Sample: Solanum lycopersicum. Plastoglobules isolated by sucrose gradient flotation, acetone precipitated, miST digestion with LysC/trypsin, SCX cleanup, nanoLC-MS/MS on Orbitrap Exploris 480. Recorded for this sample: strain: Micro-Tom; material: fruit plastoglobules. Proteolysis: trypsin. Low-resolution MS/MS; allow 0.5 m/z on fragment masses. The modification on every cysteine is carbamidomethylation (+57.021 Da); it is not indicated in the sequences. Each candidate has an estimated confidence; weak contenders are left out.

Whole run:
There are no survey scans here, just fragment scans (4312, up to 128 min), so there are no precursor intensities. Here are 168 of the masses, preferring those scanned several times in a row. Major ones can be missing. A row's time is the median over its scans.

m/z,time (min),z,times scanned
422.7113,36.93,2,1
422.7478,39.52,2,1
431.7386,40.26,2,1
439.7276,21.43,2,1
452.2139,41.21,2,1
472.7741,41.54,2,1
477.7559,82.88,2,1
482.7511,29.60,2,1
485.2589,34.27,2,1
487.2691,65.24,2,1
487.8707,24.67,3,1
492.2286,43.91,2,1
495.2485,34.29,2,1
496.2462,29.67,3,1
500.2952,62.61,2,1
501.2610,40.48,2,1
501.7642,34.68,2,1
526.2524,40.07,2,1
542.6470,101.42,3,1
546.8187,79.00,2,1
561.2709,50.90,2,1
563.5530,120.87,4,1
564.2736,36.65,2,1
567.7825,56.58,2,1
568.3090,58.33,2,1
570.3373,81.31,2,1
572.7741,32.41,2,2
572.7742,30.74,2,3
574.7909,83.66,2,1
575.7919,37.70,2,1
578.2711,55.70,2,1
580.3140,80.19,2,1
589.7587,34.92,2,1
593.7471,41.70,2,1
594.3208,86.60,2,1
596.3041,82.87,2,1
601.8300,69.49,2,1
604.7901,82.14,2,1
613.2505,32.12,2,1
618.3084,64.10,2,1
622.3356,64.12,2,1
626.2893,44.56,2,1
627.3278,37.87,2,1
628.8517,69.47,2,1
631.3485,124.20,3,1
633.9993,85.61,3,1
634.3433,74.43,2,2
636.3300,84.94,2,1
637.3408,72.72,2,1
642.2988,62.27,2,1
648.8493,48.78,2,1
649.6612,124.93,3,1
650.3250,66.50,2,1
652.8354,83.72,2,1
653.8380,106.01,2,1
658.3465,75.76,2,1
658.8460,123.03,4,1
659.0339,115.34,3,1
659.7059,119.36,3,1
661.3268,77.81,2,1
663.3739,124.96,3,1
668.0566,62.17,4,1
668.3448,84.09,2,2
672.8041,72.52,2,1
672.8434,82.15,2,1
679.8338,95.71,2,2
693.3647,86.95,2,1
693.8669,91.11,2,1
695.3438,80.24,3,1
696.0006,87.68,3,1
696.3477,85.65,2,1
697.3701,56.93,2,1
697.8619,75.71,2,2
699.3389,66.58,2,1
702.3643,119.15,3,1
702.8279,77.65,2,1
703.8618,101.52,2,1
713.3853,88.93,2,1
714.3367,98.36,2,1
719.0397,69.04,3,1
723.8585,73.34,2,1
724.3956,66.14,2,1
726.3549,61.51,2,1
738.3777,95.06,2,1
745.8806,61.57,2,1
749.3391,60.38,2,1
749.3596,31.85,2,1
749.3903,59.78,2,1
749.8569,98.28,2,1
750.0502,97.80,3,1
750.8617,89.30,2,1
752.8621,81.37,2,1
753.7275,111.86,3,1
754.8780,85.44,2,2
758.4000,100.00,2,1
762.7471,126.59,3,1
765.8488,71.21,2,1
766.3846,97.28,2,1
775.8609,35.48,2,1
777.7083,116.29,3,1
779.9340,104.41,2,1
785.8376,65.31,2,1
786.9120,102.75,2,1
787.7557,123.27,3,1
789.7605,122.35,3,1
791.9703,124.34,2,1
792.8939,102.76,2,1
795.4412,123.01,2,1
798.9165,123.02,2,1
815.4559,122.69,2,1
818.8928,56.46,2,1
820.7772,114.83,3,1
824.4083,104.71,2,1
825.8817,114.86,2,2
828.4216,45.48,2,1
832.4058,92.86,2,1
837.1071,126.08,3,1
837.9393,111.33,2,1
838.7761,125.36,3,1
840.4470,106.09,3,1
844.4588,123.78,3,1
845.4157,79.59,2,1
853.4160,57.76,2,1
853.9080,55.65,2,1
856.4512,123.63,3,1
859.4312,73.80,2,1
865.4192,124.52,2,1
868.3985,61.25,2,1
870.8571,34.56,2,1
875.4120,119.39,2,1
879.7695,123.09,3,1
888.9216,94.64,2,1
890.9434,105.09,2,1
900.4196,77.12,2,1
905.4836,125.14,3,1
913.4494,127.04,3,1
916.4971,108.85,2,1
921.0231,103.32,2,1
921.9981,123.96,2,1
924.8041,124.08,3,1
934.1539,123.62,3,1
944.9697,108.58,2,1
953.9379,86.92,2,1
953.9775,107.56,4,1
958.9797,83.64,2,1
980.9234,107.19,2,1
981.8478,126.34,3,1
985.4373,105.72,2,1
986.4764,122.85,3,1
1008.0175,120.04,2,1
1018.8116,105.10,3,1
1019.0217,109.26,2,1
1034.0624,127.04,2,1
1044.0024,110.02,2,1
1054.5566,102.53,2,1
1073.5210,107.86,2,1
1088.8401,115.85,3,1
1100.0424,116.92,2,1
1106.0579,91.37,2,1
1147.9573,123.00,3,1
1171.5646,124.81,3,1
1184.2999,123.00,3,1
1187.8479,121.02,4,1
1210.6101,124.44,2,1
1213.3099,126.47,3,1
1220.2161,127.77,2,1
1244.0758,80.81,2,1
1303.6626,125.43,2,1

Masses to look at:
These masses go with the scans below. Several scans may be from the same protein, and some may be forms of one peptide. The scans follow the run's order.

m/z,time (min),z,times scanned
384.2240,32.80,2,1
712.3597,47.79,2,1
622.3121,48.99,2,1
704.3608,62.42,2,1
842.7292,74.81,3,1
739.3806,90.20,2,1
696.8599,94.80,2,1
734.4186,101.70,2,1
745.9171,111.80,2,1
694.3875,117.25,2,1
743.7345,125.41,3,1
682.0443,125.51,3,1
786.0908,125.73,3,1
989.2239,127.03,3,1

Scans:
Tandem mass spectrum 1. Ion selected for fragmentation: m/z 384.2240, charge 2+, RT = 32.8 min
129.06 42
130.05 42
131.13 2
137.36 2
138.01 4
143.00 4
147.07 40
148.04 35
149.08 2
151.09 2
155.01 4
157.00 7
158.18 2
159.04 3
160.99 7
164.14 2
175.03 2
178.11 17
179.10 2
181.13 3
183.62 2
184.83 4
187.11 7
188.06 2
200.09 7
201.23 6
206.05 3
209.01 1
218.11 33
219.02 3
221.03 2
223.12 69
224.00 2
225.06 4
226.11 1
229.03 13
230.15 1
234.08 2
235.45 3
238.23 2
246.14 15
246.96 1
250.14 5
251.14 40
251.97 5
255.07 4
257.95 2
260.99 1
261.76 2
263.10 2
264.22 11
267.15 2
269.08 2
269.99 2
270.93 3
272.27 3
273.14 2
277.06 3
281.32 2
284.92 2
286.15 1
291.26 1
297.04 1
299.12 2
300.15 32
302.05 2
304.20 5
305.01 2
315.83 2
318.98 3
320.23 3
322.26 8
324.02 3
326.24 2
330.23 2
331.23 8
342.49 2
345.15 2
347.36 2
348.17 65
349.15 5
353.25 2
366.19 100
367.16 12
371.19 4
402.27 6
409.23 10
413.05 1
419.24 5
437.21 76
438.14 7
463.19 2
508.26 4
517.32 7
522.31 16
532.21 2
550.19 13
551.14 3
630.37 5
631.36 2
Best hit: HIDAIAK
Chance of being right: 0.99
Fragment matches:
  147.07 y1 +K
  218.11 y2 +A
  331.23 y3 +I
  402.27 y4 +A
  517.32 y5 +D
  630.37 y6 +I
  251.14 b2 +HI
  366.19 b3 +D
  437.21 b4 +A
  550.19 b5 +I
  129.06 y1-H2O
  200.09 y2-H2O
  348.17 b3-H2O
  419.24 b4-H2O
  223.12 a2
  409.23 a4
  522.31 a5
  367.16 b3 iso1
  438.14 b4 iso1
  551.14 b5 iso1
  631.36 y6 iso1

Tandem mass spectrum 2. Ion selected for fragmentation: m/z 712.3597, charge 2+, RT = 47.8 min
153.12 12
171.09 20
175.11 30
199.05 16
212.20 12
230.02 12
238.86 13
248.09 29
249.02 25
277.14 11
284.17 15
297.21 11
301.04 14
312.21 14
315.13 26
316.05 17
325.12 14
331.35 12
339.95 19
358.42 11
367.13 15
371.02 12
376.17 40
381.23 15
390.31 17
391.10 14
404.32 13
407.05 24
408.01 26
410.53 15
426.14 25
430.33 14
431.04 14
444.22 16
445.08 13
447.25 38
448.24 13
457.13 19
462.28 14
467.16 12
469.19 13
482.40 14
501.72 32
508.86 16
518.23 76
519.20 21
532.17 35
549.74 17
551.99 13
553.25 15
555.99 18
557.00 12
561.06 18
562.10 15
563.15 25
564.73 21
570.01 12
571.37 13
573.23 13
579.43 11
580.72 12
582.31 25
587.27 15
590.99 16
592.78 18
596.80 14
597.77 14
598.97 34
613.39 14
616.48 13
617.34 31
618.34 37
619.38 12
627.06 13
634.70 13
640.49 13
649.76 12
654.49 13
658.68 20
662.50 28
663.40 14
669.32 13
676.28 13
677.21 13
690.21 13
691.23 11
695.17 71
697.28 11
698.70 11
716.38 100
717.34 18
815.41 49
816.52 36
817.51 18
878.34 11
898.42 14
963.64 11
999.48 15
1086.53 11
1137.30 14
Best hit: ESGSTM(+15.99)VVVAAQTK
Chance of being right: 0.99
Fragment matches:
  248.09 y2 +TK
  376.17 y3 +Q
  447.25 y4 +A
  518.23 y5 +A
  617.34 y6 +V
  716.38 y7 +V
  815.41 y8 +V
  532.17 y10++ +TM(+15.99)
  462.28 b5
  199.05 b2-H2O
  444.22 b5-H2O
  690.21 b7-H2O
  448.24 y4 iso1
  519.20 y5 iso1
  717.34 y7 iso1

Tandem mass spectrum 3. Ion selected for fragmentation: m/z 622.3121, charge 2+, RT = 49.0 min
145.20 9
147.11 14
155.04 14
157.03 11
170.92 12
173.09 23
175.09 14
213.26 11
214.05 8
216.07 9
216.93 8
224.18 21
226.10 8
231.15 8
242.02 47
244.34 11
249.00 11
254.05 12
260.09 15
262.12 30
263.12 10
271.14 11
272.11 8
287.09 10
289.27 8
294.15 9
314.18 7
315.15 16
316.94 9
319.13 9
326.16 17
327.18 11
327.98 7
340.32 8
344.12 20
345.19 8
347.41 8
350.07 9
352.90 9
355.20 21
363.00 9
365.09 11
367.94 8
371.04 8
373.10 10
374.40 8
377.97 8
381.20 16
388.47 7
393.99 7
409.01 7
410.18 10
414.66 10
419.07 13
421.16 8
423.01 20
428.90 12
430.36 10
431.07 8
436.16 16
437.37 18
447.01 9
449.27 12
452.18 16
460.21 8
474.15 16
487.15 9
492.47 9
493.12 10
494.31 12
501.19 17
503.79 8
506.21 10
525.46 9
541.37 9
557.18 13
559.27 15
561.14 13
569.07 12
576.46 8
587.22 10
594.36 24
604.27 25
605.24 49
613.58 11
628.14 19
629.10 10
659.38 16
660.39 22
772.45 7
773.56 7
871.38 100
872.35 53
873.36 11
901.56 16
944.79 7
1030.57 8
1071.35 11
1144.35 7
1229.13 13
Best hit: ATSLPDSAGEAPK
Chance of being right: 0.99
Fragment matches:
  147.11 y1 +K
  315.15 y3 +AP
  501.19 y5 +GE
  659.38 y7 +SA
  871.38 y9 +PD
  436.16 y9++
  173.09 b2 +AT
  260.09 b3 +S
  373.10 b4 +L
  226.10 y2-H2O
  155.04 b2-H2O
  242.02 b3-H2O
  355.20 b4-H2O
  452.18 b5-H2O
  772.45 a9
  613.58 p-H2O++
  872.35 y9 iso1

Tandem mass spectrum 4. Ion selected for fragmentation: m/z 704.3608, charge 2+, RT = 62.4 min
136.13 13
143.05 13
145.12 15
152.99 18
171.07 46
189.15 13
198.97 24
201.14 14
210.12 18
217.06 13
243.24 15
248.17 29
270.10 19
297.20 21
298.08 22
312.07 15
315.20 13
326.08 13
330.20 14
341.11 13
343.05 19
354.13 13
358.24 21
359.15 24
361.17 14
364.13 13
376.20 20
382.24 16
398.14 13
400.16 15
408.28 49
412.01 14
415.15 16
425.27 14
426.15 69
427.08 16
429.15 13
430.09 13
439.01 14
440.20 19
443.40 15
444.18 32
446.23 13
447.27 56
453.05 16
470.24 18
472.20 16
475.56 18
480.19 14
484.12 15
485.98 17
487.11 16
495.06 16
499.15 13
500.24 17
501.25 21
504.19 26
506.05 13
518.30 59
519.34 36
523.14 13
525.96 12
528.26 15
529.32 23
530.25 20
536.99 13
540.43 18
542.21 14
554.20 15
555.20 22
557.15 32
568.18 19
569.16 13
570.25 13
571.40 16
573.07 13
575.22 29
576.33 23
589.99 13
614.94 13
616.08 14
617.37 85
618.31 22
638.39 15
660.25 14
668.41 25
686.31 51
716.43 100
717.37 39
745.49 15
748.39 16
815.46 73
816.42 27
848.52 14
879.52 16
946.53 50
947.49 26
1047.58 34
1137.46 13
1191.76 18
Relative to scan 2, this peptide measures about 16.00 Da lighter. The peaks in common include that scan's y2, y3, y4, y5, y6, y7 and y8.
Best hit: ESGSTMVVVAAQTK
Chance of being right: 0.99
Fragment matches:
  248.17 y2 +TK
  376.20 y3 +Q
  447.27 y4 +A
  518.30 y5 +A
  617.37 y6 +V
  716.43 y7 +V
  815.46 y8 +V
  408.28 y8++
  946.53 y9 +M
  1047.58 y10 +T
  1191.76 y12 +GS
  217.06 b2 +ES
  361.17 b4 +GS
  358.24 y3-H2O
  500.24 y5-H2O
  501.25 y5-NH3
  343.05 b4-H2O
  444.18 b5-H2O
  575.22 b6-H2O
  189.15 a2
  618.31 y6 iso1
  717.37 y7 iso1
  816.42 y8 iso1
  947.49 y9 iso1

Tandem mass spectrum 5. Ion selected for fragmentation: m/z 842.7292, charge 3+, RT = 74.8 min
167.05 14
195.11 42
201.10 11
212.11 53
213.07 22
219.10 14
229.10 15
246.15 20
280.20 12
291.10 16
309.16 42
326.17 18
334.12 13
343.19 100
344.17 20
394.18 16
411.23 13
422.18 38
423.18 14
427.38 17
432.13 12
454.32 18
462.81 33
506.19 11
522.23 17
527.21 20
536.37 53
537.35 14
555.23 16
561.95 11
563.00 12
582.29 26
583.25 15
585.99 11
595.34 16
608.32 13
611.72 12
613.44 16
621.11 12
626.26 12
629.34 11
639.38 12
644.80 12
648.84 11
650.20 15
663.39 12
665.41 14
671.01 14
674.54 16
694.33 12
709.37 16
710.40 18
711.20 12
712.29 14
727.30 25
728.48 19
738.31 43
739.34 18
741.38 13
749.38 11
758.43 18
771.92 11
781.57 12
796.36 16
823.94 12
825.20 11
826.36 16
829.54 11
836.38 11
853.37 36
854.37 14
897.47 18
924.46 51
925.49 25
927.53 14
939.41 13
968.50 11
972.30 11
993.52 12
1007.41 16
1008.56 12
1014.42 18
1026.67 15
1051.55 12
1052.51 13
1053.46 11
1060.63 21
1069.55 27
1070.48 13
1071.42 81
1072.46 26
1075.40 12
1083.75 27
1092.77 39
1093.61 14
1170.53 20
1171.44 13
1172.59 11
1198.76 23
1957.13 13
Best hit: GHNICGVDAM(+15.99)VSTVTATHTTNPNL
Chance of being right: 0.99
Fragment matches:
  246.15 y2 +NL
  343.19 y3 +P
  796.36 y7
  897.47 y8 +T
  968.50 y9 +A
  1069.55 y10 +T
  195.11 b2 +GH
  309.16 b3 +N
  422.18 b4 +I
  212.11 b4++
  582.29 b5 +C
  639.38 b6 +G
  738.31 b7 +V
  853.37 b8 +D
  427.38 b8++
  924.46 b9 +A
  462.81 b9++
  1071.42 b10 +M(+15.99)
  536.37 b10++
  1170.53 b11 +V
  585.99 b11++
  629.34 b12++ +S
  1092.77 b21++
  229.10 y2-NH3
  326.17 y3-NH3
  1051.55 y10-H2O
  1052.51 y10-NH3
  291.10 b3-H2O
  836.38 b8-NH3
  1026.67 b20-H2O++
  167.05 a2
  710.40 a7
  423.18 b4 iso1
  739.34 b7 iso1
  854.37 b8 iso1
  925.49 b9 iso1
  1070.48 y10 iso1
  1072.46 b10 iso1
  1171.44 b11 iso1

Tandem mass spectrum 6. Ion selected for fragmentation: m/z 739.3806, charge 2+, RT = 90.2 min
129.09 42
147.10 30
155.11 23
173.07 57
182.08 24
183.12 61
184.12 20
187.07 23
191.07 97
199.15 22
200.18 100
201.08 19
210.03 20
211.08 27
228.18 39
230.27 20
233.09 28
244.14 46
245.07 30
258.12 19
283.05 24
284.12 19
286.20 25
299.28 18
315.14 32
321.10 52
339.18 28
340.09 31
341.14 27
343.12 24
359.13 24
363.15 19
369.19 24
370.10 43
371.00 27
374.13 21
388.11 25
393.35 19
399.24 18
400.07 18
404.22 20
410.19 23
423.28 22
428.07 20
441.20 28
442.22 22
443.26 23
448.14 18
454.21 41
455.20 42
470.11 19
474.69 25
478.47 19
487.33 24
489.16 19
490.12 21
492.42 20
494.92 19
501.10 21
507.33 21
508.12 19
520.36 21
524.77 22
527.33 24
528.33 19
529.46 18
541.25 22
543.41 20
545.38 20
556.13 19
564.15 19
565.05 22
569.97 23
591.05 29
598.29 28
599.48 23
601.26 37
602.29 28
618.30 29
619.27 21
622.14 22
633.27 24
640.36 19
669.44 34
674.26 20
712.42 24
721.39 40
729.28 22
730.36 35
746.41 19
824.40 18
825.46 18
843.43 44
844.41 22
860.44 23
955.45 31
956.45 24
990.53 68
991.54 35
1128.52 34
Best hit: QVEDFKLIGDAATA
Chance of being right: 0.90
Fragment matches:
  191.07 y2 +TA
  448.14 y5 +DAA
  618.30 y7 +IG
  228.18 b2 +QV
  860.44 b7
  210.03 b2-H2O
  211.08 b2-NH3
  339.18 b3-H2O
  340.09 b3-NH3
  454.21 b4-H2O
  455.20 b4-NH3
  601.26 b5-H2O
  729.28 b6-H2O
  955.45 b8-H2O
  200.18 a2
  730.36 p-H2O++
  956.45 b8-H2O iso1

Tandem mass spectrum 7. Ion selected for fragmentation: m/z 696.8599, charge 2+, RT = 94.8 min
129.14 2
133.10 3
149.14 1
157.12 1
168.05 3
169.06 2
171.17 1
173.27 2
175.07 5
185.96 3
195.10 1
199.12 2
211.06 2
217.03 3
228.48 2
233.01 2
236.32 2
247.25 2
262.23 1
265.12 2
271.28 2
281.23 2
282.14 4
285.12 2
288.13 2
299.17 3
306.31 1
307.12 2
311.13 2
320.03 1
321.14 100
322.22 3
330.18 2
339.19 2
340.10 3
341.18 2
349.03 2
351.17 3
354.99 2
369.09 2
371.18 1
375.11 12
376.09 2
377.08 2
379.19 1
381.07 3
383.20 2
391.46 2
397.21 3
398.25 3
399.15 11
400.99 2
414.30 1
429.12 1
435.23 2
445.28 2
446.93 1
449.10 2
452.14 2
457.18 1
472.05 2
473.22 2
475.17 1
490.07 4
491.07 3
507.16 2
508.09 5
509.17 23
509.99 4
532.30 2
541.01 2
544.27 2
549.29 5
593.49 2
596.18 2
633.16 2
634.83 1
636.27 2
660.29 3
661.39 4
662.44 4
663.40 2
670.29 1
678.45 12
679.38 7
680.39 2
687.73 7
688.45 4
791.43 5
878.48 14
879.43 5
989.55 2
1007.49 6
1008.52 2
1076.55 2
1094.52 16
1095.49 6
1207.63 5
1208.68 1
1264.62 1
Best hit: QGLSESEINFLR
Chance of being right: 0.99
Fragment matches:
  175.07 y1 +R
  435.23 y3 +FL
  549.29 y4 +N
  662.44 y5 +I
  791.43 y6 +E
  878.48 y7 +S
  1007.49 y8 +E
  1094.52 y9 +S
  1207.63 y10 +L
  185.96 b2 +QG
  299.17 b3 +L
  168.05 b2-H2O
  281.23 b3-H2O
  282.14 b3-NH3
  369.09 b4-NH3
  663.40 y5 iso1
  879.43 y7 iso1
  1008.52 y8 iso1
  1095.49 y9 iso1
  1208.68 y10 iso1

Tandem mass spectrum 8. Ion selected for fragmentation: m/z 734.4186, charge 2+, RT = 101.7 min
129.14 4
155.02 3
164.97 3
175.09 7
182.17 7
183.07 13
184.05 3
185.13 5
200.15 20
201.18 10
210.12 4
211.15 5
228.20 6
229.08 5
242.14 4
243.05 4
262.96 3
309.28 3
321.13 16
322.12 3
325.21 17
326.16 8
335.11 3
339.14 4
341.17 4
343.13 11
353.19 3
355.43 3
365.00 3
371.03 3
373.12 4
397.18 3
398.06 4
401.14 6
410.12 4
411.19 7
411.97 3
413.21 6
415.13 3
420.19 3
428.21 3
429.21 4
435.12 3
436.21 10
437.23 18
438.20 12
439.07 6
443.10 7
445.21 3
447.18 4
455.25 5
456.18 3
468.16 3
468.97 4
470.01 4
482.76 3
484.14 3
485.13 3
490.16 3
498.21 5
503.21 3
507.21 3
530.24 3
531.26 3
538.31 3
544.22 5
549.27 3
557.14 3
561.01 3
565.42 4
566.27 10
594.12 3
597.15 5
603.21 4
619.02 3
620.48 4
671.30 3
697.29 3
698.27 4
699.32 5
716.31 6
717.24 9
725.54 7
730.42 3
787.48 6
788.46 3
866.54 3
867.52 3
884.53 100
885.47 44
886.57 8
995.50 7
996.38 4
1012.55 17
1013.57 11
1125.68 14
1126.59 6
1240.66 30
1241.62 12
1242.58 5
Best hit: QVDLQPGSIELLR
Chance of being right: 0.90
Fragment matches:
  175.09 y1 +R
  530.24 y4 +ELL
  730.42 y6 +SI
  787.48 y7 +G
  884.53 y8 +P
  1012.55 y9 +Q
  1125.68 y10 +L
  1240.66 y11 +D
  228.20 b2 +QV
  343.13 b3 +D
  866.54 y8-H2O
  867.52 y8-NH3
  995.50 y9-NH3
  210.12 b2-H2O
  211.15 b2-NH3
  325.21 b3-H2O
  566.27 b5-H2O
  200.15 a2
  428.21 a4
  788.46 y7 iso1
  885.47 y8 iso1
  996.38 y9-NH3 iso1
  1013.57 y9 iso1
  1126.59 y10 iso1
  1241.62 y11 iso1

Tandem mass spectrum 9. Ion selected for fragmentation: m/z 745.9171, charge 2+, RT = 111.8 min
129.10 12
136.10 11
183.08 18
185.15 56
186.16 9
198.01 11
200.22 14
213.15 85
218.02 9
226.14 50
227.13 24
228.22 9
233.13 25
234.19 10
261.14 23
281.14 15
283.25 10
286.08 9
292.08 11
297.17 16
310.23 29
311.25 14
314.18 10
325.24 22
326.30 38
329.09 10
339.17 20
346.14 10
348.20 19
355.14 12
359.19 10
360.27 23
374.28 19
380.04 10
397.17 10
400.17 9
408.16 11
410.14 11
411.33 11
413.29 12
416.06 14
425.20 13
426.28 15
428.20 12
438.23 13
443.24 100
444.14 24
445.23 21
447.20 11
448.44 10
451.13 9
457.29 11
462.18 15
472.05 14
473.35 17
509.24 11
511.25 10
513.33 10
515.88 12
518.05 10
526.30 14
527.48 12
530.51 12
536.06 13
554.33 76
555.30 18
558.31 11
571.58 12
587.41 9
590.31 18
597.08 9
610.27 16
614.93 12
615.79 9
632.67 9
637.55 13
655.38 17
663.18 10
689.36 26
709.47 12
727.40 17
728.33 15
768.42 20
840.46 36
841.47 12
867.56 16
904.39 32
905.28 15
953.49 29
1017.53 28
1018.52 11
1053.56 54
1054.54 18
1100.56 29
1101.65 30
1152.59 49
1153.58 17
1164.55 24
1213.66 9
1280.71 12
Best hit: IPQVGEVLTPFYK
Chance of being right: 0.99
Fragment matches:
  310.23 y2 +YK
  457.29 y3 +F
  554.33 y4 +P
  655.38 y5 +T
  768.42 y6 +L
  867.56 y7 +V
  1053.56 y9 +GE
  1152.59 y10 +V
  1280.71 y11 +Q
  689.36 y12++ +P
  339.17 b3 +IPQ
  438.23 b4 +V
  129.10 y1-H2O
  1017.53 b10-NH3
  183.08 a2
  136.10 immonium Y
  555.30 y4 iso1
  1018.52 b10-NH3 iso1
  1054.54 y9 iso1
  1153.58 y10 iso1

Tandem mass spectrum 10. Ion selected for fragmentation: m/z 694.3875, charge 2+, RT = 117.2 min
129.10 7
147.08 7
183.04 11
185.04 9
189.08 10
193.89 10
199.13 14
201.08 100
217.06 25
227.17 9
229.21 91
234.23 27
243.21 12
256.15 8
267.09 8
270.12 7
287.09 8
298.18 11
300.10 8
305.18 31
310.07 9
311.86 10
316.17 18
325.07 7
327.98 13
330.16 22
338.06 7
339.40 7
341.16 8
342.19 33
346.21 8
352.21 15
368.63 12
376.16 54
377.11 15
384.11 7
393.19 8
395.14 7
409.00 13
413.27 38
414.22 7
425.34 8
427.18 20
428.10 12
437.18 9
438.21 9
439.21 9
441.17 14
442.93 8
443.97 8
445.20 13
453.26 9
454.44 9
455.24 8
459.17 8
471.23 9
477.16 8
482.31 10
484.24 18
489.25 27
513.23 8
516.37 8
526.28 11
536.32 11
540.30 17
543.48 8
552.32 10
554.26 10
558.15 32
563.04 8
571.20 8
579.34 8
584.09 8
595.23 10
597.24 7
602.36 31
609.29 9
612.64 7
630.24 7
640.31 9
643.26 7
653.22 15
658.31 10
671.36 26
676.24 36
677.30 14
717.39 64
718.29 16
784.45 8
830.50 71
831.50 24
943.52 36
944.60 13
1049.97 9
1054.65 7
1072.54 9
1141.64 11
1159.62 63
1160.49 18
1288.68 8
Best hit: VESELLDLIAASK
Chance of being right: 0.99
Fragment matches:
  147.08 y1 +K
  234.23 y2 +S
  305.18 y3 +A
  376.16 y4 +A
  489.25 y5 +I
  602.36 y6 +L
  717.39 y7 +D
  830.50 y8 +L
  943.52 y9 +L
  1072.54 y10 +E
  1159.62 y11 +S
  1288.68 y12 +E
  229.21 b2 +VE
  316.17 b3 +S
  445.20 b4 +E
  558.15 b5 +L
  671.36 b6 +L
  129.10 y1-H2O
  217.06 y2-NH3
  287.09 y3-H2O
  471.23 y5-H2O
  1054.65 y10-H2O
  1141.64 y11-H2O
  298.18 b3-H2O
  427.18 b4-H2O
  540.30 b5-H2O
  201.08 a2
  643.26 a6
  377.11 y4 iso1
  718.29 y7 iso1
  831.50 y8 iso1
  944.60 y9 iso1
  1160.49 y11 iso1

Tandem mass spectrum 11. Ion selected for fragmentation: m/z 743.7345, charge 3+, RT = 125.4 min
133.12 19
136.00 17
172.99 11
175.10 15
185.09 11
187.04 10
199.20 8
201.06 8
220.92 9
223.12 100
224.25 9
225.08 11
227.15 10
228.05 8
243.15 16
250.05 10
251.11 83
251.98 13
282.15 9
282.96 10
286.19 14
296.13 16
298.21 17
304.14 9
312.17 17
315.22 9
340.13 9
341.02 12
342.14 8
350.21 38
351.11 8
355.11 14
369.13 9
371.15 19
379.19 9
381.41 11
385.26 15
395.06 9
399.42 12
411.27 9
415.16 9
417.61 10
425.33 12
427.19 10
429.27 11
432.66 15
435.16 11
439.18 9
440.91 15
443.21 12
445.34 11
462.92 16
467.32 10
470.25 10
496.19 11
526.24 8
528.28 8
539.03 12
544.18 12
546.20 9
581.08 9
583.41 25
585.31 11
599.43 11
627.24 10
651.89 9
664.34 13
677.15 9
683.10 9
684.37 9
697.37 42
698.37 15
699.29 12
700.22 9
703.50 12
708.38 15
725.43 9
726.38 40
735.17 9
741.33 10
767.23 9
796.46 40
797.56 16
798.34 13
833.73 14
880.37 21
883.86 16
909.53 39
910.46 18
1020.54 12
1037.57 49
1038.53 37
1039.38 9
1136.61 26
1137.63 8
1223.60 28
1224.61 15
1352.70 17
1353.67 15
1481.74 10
Best hit: SYVLTALEESVQLVNSAIHR
Chance of being right: 0.99
Fragment matches:
  175.10 y1 +R
  312.17 y2 +H
  425.33 y3 +I
  496.19 y4 +A
  583.41 y5 +S
  697.37 y6 +N
  796.46 y7 +V
  909.53 y8 +L
  1037.57 y9 +Q
  1136.61 y10 +V
  1223.60 y11 +S
  1352.70 y12 +E
  677.15 y12++
  1481.74 y13 +E
  741.33 y13++
  833.73 y15++ +AL
  251.11 b2 +SY
  350.21 b3 +V
  1020.54 y9-NH3
  223.12 a2
  136.00 immonium Y
  351.11 b3 iso1
  698.37 y6 iso1
  797.56 y7 iso1
  910.46 y8 iso1
  1038.53 y9 iso1
  1137.63 y10 iso1
  1224.61 y11 iso1
  1353.67 y12 iso1

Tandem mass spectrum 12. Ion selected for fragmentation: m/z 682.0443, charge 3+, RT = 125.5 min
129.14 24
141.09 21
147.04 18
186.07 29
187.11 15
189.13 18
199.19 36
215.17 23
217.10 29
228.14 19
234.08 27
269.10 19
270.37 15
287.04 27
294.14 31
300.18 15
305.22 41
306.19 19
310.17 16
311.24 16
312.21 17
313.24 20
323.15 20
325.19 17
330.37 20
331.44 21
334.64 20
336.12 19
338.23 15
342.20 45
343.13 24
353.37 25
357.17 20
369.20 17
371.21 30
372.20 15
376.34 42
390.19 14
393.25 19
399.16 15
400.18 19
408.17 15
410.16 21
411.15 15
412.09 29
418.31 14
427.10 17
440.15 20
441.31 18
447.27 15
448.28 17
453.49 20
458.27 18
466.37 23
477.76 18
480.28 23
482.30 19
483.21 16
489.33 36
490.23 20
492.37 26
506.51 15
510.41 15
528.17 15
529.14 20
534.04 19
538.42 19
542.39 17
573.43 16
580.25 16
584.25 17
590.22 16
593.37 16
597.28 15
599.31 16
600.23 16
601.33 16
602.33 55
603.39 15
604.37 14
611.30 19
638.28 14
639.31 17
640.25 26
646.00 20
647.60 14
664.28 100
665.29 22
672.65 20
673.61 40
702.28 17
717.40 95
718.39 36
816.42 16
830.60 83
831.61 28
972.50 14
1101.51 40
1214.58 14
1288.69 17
Against scan 10, the neutral mass is about 656.35 Da heavier. Shared peaks include scan 10's y2, y3, y4, y5, y6, y7, y8 and y12. Shifted by that mass: that scan's b3 to 972.50 (b9 here), b4 to 1101.51 (b10 here), b5 to 1214.58 (b11 here).
Best hit: ANTLEKVESELLDLIAASK
Chance of being right: 0.99
Fragment matches:
  147.04 y1 +K
  234.08 y2 +S
  305.22 y3 +A
  376.34 y4 +A
  489.33 y5 +I
  602.33 y6 +L
  717.40 y7 +D
  830.60 y8 +L
  580.25 y11++ +SEL
  1288.69 y12 +E
  186.07 b2 +AN
  287.04 b3 +T
  400.18 b4 +L
  972.50 b9
  1101.51 b10 +E
  1214.58 b11 +L
  664.28 b12++ +L
  217.10 y2-NH3
  269.10 b3-H2O
  639.31 b6-H2O
  603.39 y6 iso1
  718.39 y7 iso1
  831.61 y8 iso1

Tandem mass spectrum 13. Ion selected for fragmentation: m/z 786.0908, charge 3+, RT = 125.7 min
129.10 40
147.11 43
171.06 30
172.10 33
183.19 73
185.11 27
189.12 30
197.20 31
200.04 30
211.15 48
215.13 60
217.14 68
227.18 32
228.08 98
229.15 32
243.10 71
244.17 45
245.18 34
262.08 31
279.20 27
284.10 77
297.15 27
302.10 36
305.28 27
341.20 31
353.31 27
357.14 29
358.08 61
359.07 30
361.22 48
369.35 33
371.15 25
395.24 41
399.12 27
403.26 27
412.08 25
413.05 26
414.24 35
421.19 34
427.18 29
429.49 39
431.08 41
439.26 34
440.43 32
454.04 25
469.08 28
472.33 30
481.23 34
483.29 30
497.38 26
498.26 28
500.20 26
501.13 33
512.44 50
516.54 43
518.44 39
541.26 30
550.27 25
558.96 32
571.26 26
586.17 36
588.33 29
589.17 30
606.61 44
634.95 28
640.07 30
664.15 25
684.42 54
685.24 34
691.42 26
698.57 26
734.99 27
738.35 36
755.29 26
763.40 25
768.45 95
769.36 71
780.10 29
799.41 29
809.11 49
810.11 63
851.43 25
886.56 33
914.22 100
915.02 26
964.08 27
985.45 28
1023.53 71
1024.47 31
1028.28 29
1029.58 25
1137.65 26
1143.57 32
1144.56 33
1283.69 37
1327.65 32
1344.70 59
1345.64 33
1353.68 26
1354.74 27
Best hit: STLEVPIFWFIHSDPLLVDK
Chance of being right: 0.99
Fragment matches:
  147.11 y1 +K
  262.08 y2 +D
  361.22 y3 +V
  684.42 y6 +PLL
  799.41 y7 +D
  886.56 y8 +S
  1023.53 y9 +H
  1283.69 y11 +FI
  809.11 y13++ +FW
  914.22 y15++ +PI
  1028.28 y17++ +EV
  189.12 b2 +ST
  302.10 b3 +L
  129.10 y1-H2O
  171.06 b2-H2O
  403.26 a4
  1024.47 y9 iso1

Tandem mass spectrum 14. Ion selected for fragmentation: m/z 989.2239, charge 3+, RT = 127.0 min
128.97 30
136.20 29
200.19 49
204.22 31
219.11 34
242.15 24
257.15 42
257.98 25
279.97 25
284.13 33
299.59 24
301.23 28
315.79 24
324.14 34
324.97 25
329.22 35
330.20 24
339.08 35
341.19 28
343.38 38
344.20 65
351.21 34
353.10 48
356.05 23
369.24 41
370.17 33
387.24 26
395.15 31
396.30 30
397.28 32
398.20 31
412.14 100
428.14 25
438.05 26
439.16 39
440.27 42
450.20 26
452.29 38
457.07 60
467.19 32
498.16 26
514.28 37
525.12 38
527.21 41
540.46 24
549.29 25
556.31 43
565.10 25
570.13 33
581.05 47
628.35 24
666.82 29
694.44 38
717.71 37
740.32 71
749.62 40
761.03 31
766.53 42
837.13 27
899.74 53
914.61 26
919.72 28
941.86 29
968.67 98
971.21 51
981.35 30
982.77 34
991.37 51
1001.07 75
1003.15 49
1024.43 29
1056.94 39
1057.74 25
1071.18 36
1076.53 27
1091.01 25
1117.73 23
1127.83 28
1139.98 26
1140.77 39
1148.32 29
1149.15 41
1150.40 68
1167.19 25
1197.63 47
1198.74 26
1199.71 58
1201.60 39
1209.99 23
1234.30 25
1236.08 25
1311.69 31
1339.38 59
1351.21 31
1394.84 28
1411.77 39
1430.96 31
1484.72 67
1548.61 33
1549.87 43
Best hit: ISGAQLVAILPLAAVHTLGNLFTNM(+15.99)SLGK
Chance of being right: 0.90
Fragment matches:
  204.22 y2 +GK
  1197.63 y11
  1411.77 y13 +TL
  1548.61 y14 +H
  1056.94 y20++
  1149.15 y22++ +AI
  837.13 y24+++ +LV
  329.22 b4
  457.07 b5 +Q
  570.13 b6 +L
  740.32 b8 +VA
  387.24 y4-NH3
  301.23 a4
  766.53 y7 or y22+++

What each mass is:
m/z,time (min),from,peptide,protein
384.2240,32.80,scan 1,HIDAIAK,"ATP synthase subunit O, mitochondrial (A0A3Q7EIY6)"
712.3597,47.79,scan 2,ESGSTM(+15.99)VVVAAQTK,Triose-phosphate isomerase (A0A3Q7GRE0)
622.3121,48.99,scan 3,ATSLPDSAGEAPK,Sugar phosphate transporter domain-containing protein (A0A3Q7FQF5)
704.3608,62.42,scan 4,ESGSTMVVVAAQTK,Triose-phosphate isomerase (A0A3Q7GRE0)
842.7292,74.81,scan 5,GHNICGVDAM(+15.99)VSTVTATHTTNPNL,Cysteine proteinase (A0A3Q7GB74)
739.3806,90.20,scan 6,QVEDFKLIGDAATA,STC
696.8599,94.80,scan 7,QGLSESEINFLR,DUF7906 domain-containing protein (A0A3Q7H922)
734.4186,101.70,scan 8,QVDLQPGSIELLR,-
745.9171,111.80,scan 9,IPQVGEVLTPFYK,DUF7906 domain-containing protein (A0A3Q7H922)
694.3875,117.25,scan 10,VESELLDLIAASK,"ATP synthase subunit O, mitochondrial (A0A3Q7EIY6)"
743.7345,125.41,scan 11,SYVLTALEESVQLVNSAIHR,DUF7906 domain-containing protein (A0A3Q7H922)
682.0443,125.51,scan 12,ANTLEKVESELLDLIAASK,"ATP synthase subunit O, mitochondrial (A0A3Q7EIY6)"
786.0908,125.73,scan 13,STLEVPIFWFIHSDPLLVDK,DUF7906 domain-containing protein (A0A3Q7H922)
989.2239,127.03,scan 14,ISGAQLVAILPLAAVHTLGNLFTNM(+15.99)SLGK,Sugar phosphate transporter domain-containing protein (A0A3Q7FQF5)

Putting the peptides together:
- Scans 1, 10 and 12: 3 peptides of ATP synthase subunit O, mitochondrial (LOC101244808, A0A3Q7EIY6). These scans cover residues 75-93 and 144-150 of its 239 residues.
- Scans 3 and 14: 2 peptides of Sugar phosphate transporter domain-containing protein (LOC101252675, A0A3Q7FQF5). These scans cover residues 88-100 and 167-195 of its 410 residues.
- Scans 7, 9, 11 and 13: 4 peptides of DUF7906 domain-containing protein (LOC101252412, A0A3Q7H922). These scans cover residues 140-152, 256-267, 688-707 and 808-827 of its 943 residues.